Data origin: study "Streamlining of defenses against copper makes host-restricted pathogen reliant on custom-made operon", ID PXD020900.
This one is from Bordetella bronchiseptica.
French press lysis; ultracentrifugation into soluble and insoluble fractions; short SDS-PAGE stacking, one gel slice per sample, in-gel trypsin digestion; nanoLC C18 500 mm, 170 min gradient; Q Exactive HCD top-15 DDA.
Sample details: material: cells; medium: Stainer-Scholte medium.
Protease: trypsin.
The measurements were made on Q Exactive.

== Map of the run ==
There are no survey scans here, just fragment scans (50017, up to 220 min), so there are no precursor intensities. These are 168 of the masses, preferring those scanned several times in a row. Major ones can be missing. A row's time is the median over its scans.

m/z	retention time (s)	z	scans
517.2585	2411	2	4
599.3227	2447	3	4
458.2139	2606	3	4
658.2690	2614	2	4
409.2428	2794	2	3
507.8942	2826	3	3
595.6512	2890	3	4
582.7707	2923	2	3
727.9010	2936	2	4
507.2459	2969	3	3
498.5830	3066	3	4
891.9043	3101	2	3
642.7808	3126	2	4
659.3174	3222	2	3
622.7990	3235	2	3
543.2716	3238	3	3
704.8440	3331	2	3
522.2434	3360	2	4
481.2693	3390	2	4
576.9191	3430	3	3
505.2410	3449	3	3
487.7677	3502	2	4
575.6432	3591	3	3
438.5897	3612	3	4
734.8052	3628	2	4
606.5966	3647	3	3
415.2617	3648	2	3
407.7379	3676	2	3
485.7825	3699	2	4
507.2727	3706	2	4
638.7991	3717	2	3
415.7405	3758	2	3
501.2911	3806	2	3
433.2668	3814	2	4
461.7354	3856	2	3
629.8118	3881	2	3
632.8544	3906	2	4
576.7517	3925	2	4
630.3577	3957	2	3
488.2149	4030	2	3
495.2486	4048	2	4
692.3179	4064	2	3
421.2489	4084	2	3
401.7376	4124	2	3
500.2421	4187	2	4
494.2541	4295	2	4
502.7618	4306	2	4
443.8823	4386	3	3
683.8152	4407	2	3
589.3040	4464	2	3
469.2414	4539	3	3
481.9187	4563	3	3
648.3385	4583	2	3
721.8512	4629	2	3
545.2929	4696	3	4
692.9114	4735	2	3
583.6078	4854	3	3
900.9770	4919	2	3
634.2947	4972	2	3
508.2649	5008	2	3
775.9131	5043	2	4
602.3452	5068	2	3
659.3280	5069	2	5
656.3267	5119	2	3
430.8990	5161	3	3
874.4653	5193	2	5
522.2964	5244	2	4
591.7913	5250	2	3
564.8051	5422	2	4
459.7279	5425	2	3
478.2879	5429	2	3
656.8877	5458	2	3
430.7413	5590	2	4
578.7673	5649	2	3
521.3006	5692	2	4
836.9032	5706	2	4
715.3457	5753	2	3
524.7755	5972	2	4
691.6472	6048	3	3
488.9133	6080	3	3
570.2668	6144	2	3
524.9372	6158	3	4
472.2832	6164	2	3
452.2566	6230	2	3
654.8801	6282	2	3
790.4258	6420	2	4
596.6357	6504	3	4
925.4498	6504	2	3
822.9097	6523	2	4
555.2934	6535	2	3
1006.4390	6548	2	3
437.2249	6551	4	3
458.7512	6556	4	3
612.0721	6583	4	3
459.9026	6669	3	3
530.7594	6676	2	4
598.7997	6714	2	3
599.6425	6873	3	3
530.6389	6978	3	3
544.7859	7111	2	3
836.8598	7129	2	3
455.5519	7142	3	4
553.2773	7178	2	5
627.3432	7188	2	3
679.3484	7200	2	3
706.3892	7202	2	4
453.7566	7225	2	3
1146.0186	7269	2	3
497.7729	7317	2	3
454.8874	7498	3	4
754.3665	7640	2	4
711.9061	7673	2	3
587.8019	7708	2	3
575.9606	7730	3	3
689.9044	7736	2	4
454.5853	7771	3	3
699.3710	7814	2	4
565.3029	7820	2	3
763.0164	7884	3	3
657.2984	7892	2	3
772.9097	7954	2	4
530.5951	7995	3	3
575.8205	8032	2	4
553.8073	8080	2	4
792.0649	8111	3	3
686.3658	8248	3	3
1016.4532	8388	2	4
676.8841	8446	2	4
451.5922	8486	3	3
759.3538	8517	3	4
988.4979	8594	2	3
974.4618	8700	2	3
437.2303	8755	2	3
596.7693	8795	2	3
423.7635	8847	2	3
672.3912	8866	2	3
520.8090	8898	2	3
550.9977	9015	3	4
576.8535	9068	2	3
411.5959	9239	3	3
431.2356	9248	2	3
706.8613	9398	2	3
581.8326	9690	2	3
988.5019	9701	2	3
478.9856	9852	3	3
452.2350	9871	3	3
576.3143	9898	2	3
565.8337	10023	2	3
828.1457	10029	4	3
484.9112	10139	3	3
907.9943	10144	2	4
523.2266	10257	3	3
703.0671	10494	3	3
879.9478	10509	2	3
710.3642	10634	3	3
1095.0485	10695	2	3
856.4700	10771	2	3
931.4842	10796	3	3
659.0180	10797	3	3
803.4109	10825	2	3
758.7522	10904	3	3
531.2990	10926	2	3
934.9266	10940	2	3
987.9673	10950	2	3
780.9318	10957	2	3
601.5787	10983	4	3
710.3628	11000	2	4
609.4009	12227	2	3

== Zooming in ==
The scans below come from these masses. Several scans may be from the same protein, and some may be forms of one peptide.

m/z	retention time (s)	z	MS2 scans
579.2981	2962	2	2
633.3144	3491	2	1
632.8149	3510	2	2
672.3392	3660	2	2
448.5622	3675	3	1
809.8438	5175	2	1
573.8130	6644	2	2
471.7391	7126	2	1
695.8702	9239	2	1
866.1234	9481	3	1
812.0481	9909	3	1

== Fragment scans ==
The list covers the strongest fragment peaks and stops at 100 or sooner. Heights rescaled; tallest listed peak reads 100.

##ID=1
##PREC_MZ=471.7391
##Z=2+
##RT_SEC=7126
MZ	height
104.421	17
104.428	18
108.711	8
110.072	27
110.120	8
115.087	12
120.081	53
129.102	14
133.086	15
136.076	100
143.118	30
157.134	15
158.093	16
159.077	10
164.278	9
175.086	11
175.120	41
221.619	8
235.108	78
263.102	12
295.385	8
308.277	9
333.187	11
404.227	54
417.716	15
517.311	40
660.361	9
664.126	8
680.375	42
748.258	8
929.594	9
Possible identities:
#1 DFYLASAR, 99%
What each peak is:
120.081	F immonium
136.076	Y immonium
158.093	y1-NH3
159.077	AS internal
175.120	y1
235.108	a2
263.102	b2
333.187	y3
404.227	y4
517.311	y5
680.375	y6

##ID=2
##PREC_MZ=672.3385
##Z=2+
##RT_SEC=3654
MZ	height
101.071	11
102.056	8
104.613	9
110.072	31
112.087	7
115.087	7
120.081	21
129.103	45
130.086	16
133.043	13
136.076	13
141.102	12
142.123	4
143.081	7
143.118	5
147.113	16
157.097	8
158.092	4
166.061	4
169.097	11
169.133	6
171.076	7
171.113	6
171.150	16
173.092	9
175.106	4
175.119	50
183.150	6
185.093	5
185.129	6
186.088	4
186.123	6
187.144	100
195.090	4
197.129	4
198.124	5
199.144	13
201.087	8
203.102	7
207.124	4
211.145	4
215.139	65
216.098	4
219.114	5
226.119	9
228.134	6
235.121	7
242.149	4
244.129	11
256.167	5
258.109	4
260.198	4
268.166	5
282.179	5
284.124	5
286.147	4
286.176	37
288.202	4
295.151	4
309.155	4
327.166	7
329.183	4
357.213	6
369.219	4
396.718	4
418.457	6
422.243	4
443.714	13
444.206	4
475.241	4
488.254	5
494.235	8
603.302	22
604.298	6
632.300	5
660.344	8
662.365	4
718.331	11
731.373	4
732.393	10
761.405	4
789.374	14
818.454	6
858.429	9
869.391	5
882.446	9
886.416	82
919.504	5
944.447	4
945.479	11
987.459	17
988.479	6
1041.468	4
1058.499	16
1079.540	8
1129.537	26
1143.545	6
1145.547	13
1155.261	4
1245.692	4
Possible identities:
#1 TLAATPADQYHR, 99%
What each peak is:
101.071	Q immonium
110.072	H immonium
112.087	R-NH3 immonium
115.087	AA-CO internal
136.076	Y immonium
141.102	PA-CO internal
143.081	AA internal
158.092	y1-NH3
169.097	PA internal
173.092	AT internal
175.119	y1
185.129	LA internal
187.144	a2
197.129	b2-H2O
215.139	b2
226.119	AAT-H2O internal
244.129	AAT internal
256.167	LAA internal
268.166	b3-H2O
284.124	PAD internal
286.176	b3
295.151	y2-NH3
357.213	b4
443.714	y7²⁺
475.241	y3
494.235	y8²⁺
603.302	y4
718.331	y5
789.374	y6
869.391	y7-NH3
886.416	y7
987.459	y8
1041.468	y9-NH3
1058.499	y9
1129.537	y10

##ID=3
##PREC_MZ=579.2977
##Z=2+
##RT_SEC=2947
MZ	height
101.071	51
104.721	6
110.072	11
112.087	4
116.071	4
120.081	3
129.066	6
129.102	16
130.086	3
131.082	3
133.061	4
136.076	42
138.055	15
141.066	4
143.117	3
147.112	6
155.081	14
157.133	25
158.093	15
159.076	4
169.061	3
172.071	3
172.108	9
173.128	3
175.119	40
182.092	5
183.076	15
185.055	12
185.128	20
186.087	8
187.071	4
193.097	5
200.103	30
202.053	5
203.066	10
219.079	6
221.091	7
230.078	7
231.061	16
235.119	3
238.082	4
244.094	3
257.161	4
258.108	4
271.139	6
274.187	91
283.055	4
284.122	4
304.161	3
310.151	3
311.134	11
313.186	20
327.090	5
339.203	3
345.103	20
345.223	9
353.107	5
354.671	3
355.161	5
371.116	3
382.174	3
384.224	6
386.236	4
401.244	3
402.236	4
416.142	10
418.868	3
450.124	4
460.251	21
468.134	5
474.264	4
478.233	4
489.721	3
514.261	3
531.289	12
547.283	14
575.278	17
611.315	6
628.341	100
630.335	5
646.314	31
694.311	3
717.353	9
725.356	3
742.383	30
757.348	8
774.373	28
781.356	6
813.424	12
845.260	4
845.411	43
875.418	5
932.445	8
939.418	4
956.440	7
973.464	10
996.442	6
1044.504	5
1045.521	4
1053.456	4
Possible identities:
#1 IAQAQADADVR, 99%
What each peak is:
101.071	Q immonium
112.087	R-NH3 immonium
157.133	a2
158.093	y1-NH3
175.119	y1
185.128	b2
257.161	y2-NH3
258.108	ADA internal
271.139	AQA internal
274.187	y2
313.186	b3
384.224	b4
460.251	y4
478.233	y9-H2O²⁺
575.278	y5
646.314	y6
757.348	y7-NH3
774.373	y7
845.411	y8
956.440	y9-NH3
973.464	y9
1044.504	y10
Further peaks fit a co-eluting peptide: DDNANPGEAVR (2+, m/z 579.26): b2 231.061, b3 345.103, y3 345.223, b4 416.142, y4 474.264, y5 531.289, y6 628.341, y7 742.383, y8 813.424

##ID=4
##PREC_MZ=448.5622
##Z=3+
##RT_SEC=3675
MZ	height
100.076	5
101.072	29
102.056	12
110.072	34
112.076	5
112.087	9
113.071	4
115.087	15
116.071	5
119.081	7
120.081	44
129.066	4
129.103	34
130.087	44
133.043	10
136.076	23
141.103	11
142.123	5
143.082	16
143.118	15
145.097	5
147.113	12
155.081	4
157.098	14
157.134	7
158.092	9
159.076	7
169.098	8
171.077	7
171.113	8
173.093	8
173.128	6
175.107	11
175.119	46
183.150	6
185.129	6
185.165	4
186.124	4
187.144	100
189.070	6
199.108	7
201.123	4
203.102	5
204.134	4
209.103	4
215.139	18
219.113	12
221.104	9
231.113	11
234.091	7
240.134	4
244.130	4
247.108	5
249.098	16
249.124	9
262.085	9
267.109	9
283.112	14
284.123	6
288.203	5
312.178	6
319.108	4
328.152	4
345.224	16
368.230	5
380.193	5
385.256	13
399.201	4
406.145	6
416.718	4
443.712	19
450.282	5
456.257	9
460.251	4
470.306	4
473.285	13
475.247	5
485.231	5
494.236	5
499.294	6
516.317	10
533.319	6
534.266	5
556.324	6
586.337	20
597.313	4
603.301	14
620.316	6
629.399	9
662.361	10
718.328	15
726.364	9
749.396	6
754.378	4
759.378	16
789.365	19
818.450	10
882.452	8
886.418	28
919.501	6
The same neutral mass as scan 2, at another charge and at about the same time. Recurring here: that scan's b2, y1, y4, y5, y6, y7, y7²⁺ and y8²⁺.
Possible identities:
#1 TLAATPADQYHR, 99%
What each peak is:
101.072	Q immonium
110.072	H immonium
112.087	R-NH3 immonium
136.076	Y immonium
158.092	y1-NH3
175.119	y1
187.144	a2
215.139	b2
244.130	AAT internal
284.123	PAD internal
312.178	y2
443.712	y7²⁺
485.231	y8-H2O²⁺
494.236	y8²⁺
603.301	y4
718.328	y5
789.365	y6
886.418	y7

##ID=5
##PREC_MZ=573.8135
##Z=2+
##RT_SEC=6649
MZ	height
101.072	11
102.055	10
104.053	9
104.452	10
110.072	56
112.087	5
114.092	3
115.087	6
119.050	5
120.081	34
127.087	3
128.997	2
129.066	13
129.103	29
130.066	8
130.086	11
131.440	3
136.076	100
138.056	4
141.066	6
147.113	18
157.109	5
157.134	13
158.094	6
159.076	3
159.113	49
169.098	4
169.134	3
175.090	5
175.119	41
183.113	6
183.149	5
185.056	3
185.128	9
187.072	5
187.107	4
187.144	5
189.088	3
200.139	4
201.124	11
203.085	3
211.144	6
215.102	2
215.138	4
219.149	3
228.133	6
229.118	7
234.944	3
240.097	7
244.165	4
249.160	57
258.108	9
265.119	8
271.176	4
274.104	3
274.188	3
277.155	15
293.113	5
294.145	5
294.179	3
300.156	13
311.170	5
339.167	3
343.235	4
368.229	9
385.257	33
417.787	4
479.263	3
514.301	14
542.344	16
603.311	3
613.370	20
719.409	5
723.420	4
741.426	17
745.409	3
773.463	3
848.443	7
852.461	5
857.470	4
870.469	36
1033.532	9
Possible identities:
#1 LYEQVEPLR, 99%
What each peak is:
101.072	Q immonium
102.055	E immonium
112.087	R-NH3 immonium
136.076	Y immonium
157.109	y1-H2O
158.094	y1-NH3
175.119	y1
183.149	PL-CO internal
200.139	QV-CO internal
201.124	VE-CO internal
211.144	PL internal
228.133	QV internal
229.118	VE internal
240.097	EQ-H2O internal
249.160	a2
258.108	EQ internal
265.119	YE-CO internal
271.176	y2-NH3
277.155	b2
293.113	YE internal
368.229	y3-NH3
385.257	y3
514.301	y4
613.370	y5
723.420	y6-H2O
741.426	y6
852.461	y7-H2O
870.469	y7
1033.532	y8

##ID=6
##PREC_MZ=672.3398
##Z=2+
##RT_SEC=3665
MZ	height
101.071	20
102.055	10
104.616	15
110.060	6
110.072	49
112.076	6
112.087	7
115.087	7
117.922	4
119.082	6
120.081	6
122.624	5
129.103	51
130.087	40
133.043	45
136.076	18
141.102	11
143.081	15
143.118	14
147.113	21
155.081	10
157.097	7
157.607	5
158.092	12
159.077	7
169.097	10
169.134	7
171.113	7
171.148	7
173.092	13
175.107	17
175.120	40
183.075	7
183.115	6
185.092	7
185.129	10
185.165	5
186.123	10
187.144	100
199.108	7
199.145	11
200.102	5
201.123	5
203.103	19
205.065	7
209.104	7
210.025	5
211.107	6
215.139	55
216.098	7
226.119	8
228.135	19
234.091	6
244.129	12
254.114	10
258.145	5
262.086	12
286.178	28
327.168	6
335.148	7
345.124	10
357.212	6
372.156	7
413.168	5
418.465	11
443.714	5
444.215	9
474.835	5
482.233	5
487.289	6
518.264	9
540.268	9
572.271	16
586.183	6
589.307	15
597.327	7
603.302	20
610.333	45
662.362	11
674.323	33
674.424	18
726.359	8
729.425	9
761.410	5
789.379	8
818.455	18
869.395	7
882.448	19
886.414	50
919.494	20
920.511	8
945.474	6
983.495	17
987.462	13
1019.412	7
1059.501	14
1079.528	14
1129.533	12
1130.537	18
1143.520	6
Same neutral mass as scan 4, in a different charge state and at about the same time. Shared peaks include that scan's b2, y1, y4, y6, y7 and y7²⁺.
Possible identities:
#1 TLAATPADQYHR, 99%
What each peak is:
101.071	Q immonium
110.072	H immonium
112.087	R-NH3 immonium
136.076	Y immonium
158.092	y1-NH3
175.120	y1
187.144	a2
215.139	b2
226.119	AAT-H2O internal
244.129	AAT internal
286.178	b3
357.212	b4
443.714	y7²⁺
603.302	y4
789.379	y6
869.395	y7-NH3
886.414	y7
987.462	y8
1129.533	y10

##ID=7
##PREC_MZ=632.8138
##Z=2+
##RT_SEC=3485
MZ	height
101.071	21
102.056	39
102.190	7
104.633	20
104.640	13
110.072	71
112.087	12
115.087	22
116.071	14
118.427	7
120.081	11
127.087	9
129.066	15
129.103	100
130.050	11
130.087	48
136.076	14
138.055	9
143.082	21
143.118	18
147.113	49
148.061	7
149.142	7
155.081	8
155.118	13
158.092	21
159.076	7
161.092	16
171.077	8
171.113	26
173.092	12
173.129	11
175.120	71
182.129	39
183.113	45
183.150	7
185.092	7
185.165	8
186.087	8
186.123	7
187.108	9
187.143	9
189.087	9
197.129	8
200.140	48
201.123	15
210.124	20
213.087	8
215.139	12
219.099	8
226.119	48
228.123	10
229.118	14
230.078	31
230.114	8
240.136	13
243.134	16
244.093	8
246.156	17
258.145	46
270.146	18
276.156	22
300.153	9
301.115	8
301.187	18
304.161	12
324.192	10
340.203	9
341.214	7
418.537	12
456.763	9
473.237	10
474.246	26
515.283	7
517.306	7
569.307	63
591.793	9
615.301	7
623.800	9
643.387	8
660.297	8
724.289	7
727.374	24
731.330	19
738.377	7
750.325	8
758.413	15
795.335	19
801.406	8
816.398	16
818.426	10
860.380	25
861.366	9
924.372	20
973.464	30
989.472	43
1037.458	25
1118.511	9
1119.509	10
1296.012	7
Possible identities:
#1 STVARPDFDEK, 70%
What each peak is:
102.056	E immonium
112.087	R-NH3 immonium
120.081	F immonium
129.103	y1-H2O
130.087	y1-NH3
147.113	y1
161.092	a2
171.077	b2-H2O
189.087	b2
258.145	y2-H2O
270.146	b3-H2O
276.156	y2
623.800	p-H2O²⁺
727.374	b7
750.325	y6
989.472	b9
1118.511	b10
1119.509	b10+i
Further peaks fit a co-eluting peptide: QVLEASM(+15.99)GEER (2+, m/z 632.79): y1 175.120, y2 304.161, y6 724.289, y7 795.335, y8 924.372, y9 1037.458

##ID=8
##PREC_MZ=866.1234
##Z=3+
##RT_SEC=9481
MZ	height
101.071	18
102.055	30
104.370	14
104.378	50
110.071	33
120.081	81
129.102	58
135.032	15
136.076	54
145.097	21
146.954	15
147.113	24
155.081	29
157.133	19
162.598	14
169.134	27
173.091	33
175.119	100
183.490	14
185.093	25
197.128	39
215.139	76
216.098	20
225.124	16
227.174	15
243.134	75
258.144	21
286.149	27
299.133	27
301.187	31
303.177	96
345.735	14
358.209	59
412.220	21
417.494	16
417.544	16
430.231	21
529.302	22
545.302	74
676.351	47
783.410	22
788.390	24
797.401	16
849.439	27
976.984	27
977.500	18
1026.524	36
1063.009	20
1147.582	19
Possible identities:
#1 ELIVDGTFRPGQPLREQDLEQR, 90%
What each peak is:
101.071	Q immonium
102.055	a1
120.081	F immonium
155.081	PG internal
175.119	y1
215.139	a2
225.124	b2-H2O
227.174	LI internal
243.134	b2
286.149	y2-NH3
303.177	y2
545.302	y4
783.410	y13²⁺
788.390	y6
1026.524	b18²⁺
1147.582	b20²⁺

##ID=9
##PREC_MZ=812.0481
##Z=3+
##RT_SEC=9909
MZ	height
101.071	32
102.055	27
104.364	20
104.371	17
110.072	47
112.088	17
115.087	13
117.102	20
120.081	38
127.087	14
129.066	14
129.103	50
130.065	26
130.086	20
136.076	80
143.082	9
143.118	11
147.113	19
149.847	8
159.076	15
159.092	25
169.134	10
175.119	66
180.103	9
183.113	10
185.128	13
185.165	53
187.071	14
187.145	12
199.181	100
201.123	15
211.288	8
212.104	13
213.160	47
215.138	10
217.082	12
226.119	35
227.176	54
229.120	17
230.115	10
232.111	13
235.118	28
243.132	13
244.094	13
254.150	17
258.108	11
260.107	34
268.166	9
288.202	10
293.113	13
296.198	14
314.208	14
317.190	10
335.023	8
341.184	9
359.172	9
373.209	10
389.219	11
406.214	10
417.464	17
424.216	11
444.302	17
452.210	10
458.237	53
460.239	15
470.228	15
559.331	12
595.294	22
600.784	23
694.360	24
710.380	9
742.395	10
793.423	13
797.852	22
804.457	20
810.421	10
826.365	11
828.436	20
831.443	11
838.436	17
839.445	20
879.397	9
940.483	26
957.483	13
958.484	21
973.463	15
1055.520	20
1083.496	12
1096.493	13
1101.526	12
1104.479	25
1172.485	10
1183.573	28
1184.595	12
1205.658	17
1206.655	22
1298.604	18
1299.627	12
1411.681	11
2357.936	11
Possible identities:
#1 ILSAYEQWAGDAGDEPGDDRLR, 90%
What each peak is:
101.071	Q immonium
102.055	E immonium
112.088	R-NH3 immonium
136.076	Y immonium
159.092	W immonium
175.119	y1
199.181	a2
227.176	b2
244.094	AGD internal
288.202	y2
296.198	b3-H2O
314.208	b3
444.302	y3
559.331	y4
600.784	y11²⁺
810.421	y7-H2O
828.436	y7
879.397	y16²⁺
957.483	y8
1104.479	y20²⁺

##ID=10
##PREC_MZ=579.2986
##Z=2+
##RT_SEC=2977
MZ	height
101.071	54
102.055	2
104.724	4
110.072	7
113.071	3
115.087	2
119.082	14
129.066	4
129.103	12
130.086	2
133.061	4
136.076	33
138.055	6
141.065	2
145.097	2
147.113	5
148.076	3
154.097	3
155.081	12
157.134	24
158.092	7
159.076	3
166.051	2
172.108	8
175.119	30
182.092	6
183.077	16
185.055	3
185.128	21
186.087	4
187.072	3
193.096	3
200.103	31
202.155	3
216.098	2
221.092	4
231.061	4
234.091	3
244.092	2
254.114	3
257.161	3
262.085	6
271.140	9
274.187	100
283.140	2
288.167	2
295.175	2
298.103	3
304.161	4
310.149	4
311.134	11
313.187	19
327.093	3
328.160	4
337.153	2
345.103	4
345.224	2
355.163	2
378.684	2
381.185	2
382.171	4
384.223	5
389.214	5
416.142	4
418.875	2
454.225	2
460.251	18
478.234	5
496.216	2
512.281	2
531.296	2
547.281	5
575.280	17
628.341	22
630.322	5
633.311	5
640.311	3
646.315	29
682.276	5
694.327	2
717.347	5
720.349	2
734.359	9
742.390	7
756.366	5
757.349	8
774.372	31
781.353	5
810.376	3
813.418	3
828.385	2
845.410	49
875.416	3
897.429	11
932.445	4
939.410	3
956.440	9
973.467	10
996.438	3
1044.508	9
Same precursor as scan 3. Shared peaks include scan 3's y2, y4, y5, y6, y7, y8, y9 and y10.
Possible identities:
#1 IAQAQADADVR, 99%
What each peak is:
101.071	Q immonium
157.134	a2
158.092	y1-NH3
159.076	AD-CO internal
172.108	AQ-CO internal
175.119	y1
185.128	b2
187.072	AD internal
200.103	AQ internal
257.161	y2-NH3
271.140	AQA internal
274.187	y2
295.175	b3-H2O
313.187	b3
328.160	QAQ internal
378.684	y7-H2O²⁺
384.223	b4
389.214	y3
460.251	y4
478.234	y9-H2O²⁺
512.281	b5
575.280	y5
646.315	y6
756.366	y7-H2O
757.349	y7-NH3
774.372	y7
828.385	y8-NH3
845.410	y8
956.440	y9-NH3
973.467	y9
1044.508	y10

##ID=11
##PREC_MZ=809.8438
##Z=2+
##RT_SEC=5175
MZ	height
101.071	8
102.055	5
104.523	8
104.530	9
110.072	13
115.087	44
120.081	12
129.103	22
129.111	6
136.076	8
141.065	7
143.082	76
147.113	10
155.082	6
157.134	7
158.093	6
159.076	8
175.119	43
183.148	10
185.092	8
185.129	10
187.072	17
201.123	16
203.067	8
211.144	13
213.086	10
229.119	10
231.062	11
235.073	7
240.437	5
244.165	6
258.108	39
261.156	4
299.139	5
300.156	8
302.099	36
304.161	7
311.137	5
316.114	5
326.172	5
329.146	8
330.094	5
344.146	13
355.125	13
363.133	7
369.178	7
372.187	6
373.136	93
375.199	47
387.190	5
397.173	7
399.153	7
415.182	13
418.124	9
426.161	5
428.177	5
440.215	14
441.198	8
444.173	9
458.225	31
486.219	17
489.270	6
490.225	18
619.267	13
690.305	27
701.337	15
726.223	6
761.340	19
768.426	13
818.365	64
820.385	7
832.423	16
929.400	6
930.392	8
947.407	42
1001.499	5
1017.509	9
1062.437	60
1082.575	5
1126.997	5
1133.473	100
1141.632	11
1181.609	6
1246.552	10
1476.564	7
Possible identities:
#1 AADDIADEGAAEDAER, 99%
What each peak is:
102.055	E immonium
115.087	a2
143.082	b2
157.134	IA-CO internal
158.093	y1-NH3
159.076	AD-CO internal
175.119	y1
185.129	IA internal
187.072	AD internal
201.123	DI-CO internal
203.067	DD-CO internal
229.119	DI internal
231.062	DD internal
258.108	b3
300.156	DIA internal
302.099	ADD internal
304.161	y2
316.114	ADE internal
329.146	EGAA internal
344.146	DDI internal
355.125	b4-H2O
373.136	b4
375.199	y3
415.182	ADDI internal
458.225	a5
486.219	b5
490.225	y4
619.267	y5
690.305	y6
761.340	y7
818.365	y8
947.407	y9
1062.437	y10
1133.473	y11
1246.552	y12

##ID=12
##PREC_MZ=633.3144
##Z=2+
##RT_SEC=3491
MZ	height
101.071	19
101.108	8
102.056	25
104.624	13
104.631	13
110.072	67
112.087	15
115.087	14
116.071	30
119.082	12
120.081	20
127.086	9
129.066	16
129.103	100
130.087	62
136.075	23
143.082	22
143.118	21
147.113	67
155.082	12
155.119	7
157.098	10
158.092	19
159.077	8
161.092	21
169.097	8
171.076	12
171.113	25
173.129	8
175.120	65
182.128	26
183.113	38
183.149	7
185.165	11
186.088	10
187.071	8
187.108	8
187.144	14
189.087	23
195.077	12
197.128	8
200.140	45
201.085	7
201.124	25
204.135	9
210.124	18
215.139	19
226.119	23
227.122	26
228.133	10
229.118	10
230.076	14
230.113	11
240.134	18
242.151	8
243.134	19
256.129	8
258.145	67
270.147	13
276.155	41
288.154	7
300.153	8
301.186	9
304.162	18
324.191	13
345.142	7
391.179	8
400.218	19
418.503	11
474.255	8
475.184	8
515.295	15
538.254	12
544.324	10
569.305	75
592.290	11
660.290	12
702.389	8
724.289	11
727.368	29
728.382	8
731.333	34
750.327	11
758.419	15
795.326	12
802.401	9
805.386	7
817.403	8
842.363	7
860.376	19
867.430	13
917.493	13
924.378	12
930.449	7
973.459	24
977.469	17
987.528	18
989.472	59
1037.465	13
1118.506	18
Possible identities:
#1 STVARPDFDEK isolated at M+1, 99%
What each peak is:
101.108	K immonium
102.056	E immonium
112.087	R-NH3 immonium
120.081	F immonium
129.103	y1-H2O
130.087	y1-NH3
147.113	y1
161.092	a2
171.076	b2-H2O
189.087	b2
258.145	y2-H2O
270.147	b3-H2O
276.155	y2
288.154	b3
391.179	y3
475.184	PDFD internal
515.295	b5
538.254	y4
727.368	b7
750.327	y6
977.469	y8
989.472	b9
1118.506	b10

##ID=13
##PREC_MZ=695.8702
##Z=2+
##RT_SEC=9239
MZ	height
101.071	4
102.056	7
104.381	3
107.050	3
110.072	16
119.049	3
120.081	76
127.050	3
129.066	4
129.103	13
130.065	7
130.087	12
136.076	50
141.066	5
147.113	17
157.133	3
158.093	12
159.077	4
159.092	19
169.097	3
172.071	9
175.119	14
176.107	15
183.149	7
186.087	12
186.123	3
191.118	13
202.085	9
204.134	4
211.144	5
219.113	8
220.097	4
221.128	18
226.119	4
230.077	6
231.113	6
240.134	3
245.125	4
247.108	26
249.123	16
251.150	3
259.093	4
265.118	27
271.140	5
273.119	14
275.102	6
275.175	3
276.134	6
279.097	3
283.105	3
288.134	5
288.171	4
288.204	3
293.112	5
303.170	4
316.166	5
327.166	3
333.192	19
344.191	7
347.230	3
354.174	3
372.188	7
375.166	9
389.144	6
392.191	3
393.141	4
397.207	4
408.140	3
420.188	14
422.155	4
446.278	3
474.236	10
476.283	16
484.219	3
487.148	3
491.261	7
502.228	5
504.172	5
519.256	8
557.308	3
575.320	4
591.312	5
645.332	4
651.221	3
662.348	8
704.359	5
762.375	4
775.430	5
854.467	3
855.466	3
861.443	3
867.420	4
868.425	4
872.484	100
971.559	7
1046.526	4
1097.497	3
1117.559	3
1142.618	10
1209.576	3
Possible identities:
#1 FTGNVPLADTLSR, 99%
What each peak is:
120.081	F immonium
158.093	y1-NH3
175.119	y1
221.128	a2
231.113	b2-H2O
245.125	y2-NH3
249.123	b2
271.140	GNV internal
273.119	TGN internal
288.134	b3-H2O
372.188	TGNV internal
392.191	a4
397.207	PLAD internal
420.188	b4
476.283	y4
491.261	a5
502.228	b5-NH3
519.256	b5
591.312	y5
662.348	y6
775.430	y7
854.467	y8-H2O
872.484	y8
971.559	y9
1142.618	y11
Further peaks fit a co-eluting peptide: GAFAGQVDGGWSIK (2+, m/z 696.85): b2 129.066, y1 147.113, b3 276.134, y3 347.230, y7 762.375, y8 861.443, y10 1046.526, y11 1117.559

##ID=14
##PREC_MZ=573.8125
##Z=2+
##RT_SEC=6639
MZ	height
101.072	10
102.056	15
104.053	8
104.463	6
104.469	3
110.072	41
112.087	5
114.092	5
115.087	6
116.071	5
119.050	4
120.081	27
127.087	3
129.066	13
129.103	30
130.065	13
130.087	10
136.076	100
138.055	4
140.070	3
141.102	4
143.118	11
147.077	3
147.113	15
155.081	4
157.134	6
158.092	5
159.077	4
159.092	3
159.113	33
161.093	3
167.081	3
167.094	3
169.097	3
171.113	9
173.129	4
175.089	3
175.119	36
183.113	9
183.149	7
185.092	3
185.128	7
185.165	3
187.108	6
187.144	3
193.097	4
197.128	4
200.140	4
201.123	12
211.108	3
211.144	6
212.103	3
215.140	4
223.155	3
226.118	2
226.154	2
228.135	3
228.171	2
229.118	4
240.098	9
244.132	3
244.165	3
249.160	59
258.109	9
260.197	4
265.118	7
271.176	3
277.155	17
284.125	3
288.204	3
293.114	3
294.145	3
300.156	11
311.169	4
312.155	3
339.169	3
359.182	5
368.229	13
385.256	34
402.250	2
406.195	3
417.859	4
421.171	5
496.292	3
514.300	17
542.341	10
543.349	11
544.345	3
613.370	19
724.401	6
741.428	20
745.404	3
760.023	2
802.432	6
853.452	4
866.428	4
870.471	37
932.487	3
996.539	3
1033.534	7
Same precursor as scan 5 and at about the same time. The peaks in common include scan 5's b2, y1, y3, y4, y5, y6, y7 and y8.
Possible identities:
#1 LYEQVEPLR, 99%
What each peak is:
101.072	Q immonium
102.056	E immonium
112.087	R-NH3 immonium
136.076	Y immonium
158.092	y1-NH3
175.119	y1
183.149	PL-CO internal
200.140	QV-CO internal
201.123	VE-CO internal
211.108	VE-H2O internal
211.144	PL internal
228.135	QV internal
229.118	VE internal
240.098	EQ-H2O internal
249.160	a2
258.109	EQ internal
265.118	YE-CO internal
271.176	y2-NH3
277.155	b2
288.204	y2
293.114	YE internal
368.229	y3-NH3
385.256	y3
406.195	b3
421.171	YEQ internal
496.292	y4-H2O
514.300	y4
613.370	y5
724.401	y6-NH3
741.428	y6
870.471	y7
1033.534	y8

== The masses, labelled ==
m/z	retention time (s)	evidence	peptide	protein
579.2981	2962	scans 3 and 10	IAQAQADADVR	FCD domain protein (A0ABR4RID4)
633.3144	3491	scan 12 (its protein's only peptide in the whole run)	STVARPDFDEK isolated at M+1	Ring hydroxylating alpha subunit, catalytic domain protein (A0ABR4RH73) (rests on one peptide)
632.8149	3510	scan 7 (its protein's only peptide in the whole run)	STVARPDFDEK (uncertain)	Ring hydroxylating alpha subunit, catalytic domain protein (A0ABR4RH73), if the peptide is right (rests on one peptide)
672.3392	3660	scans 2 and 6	TLAATPADQYHR	FCD domain protein (A0ABR4RID4)
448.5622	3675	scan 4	TLAATPADQYHR	FCD domain protein (A0ABR4RID4)
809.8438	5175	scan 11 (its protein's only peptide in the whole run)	AADDIADEGAAEDAER	hpnC (rests on one peptide)
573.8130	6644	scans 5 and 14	LYEQVEPLR	FCD domain protein (A0ABR4RID4)
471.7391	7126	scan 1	DFYLASAR	FCD domain protein (A0ABR4RID4)
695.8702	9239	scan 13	FTGNVPLADTLSR	FCD domain protein (A0ABR4RID4)
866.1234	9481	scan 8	ELIVDGTFRPGQPLREQDLEQR	FCD domain protein (A0ABR4RID4)
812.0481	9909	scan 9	ILSAYEQWAGDAGDEPGDDRLR	FCD domain protein (A0ABR4RID4)

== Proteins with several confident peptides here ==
- Scans 1, 2, 3, 4, 5, 6, 8, 9, 10, 13 and 14: 7 peptides of FCD domain protein (L490_4309, A0ABR4RID4). These scans cover residues 19-40, 117-127, 135-164, 171-182 and 211-232 of its 234 residues.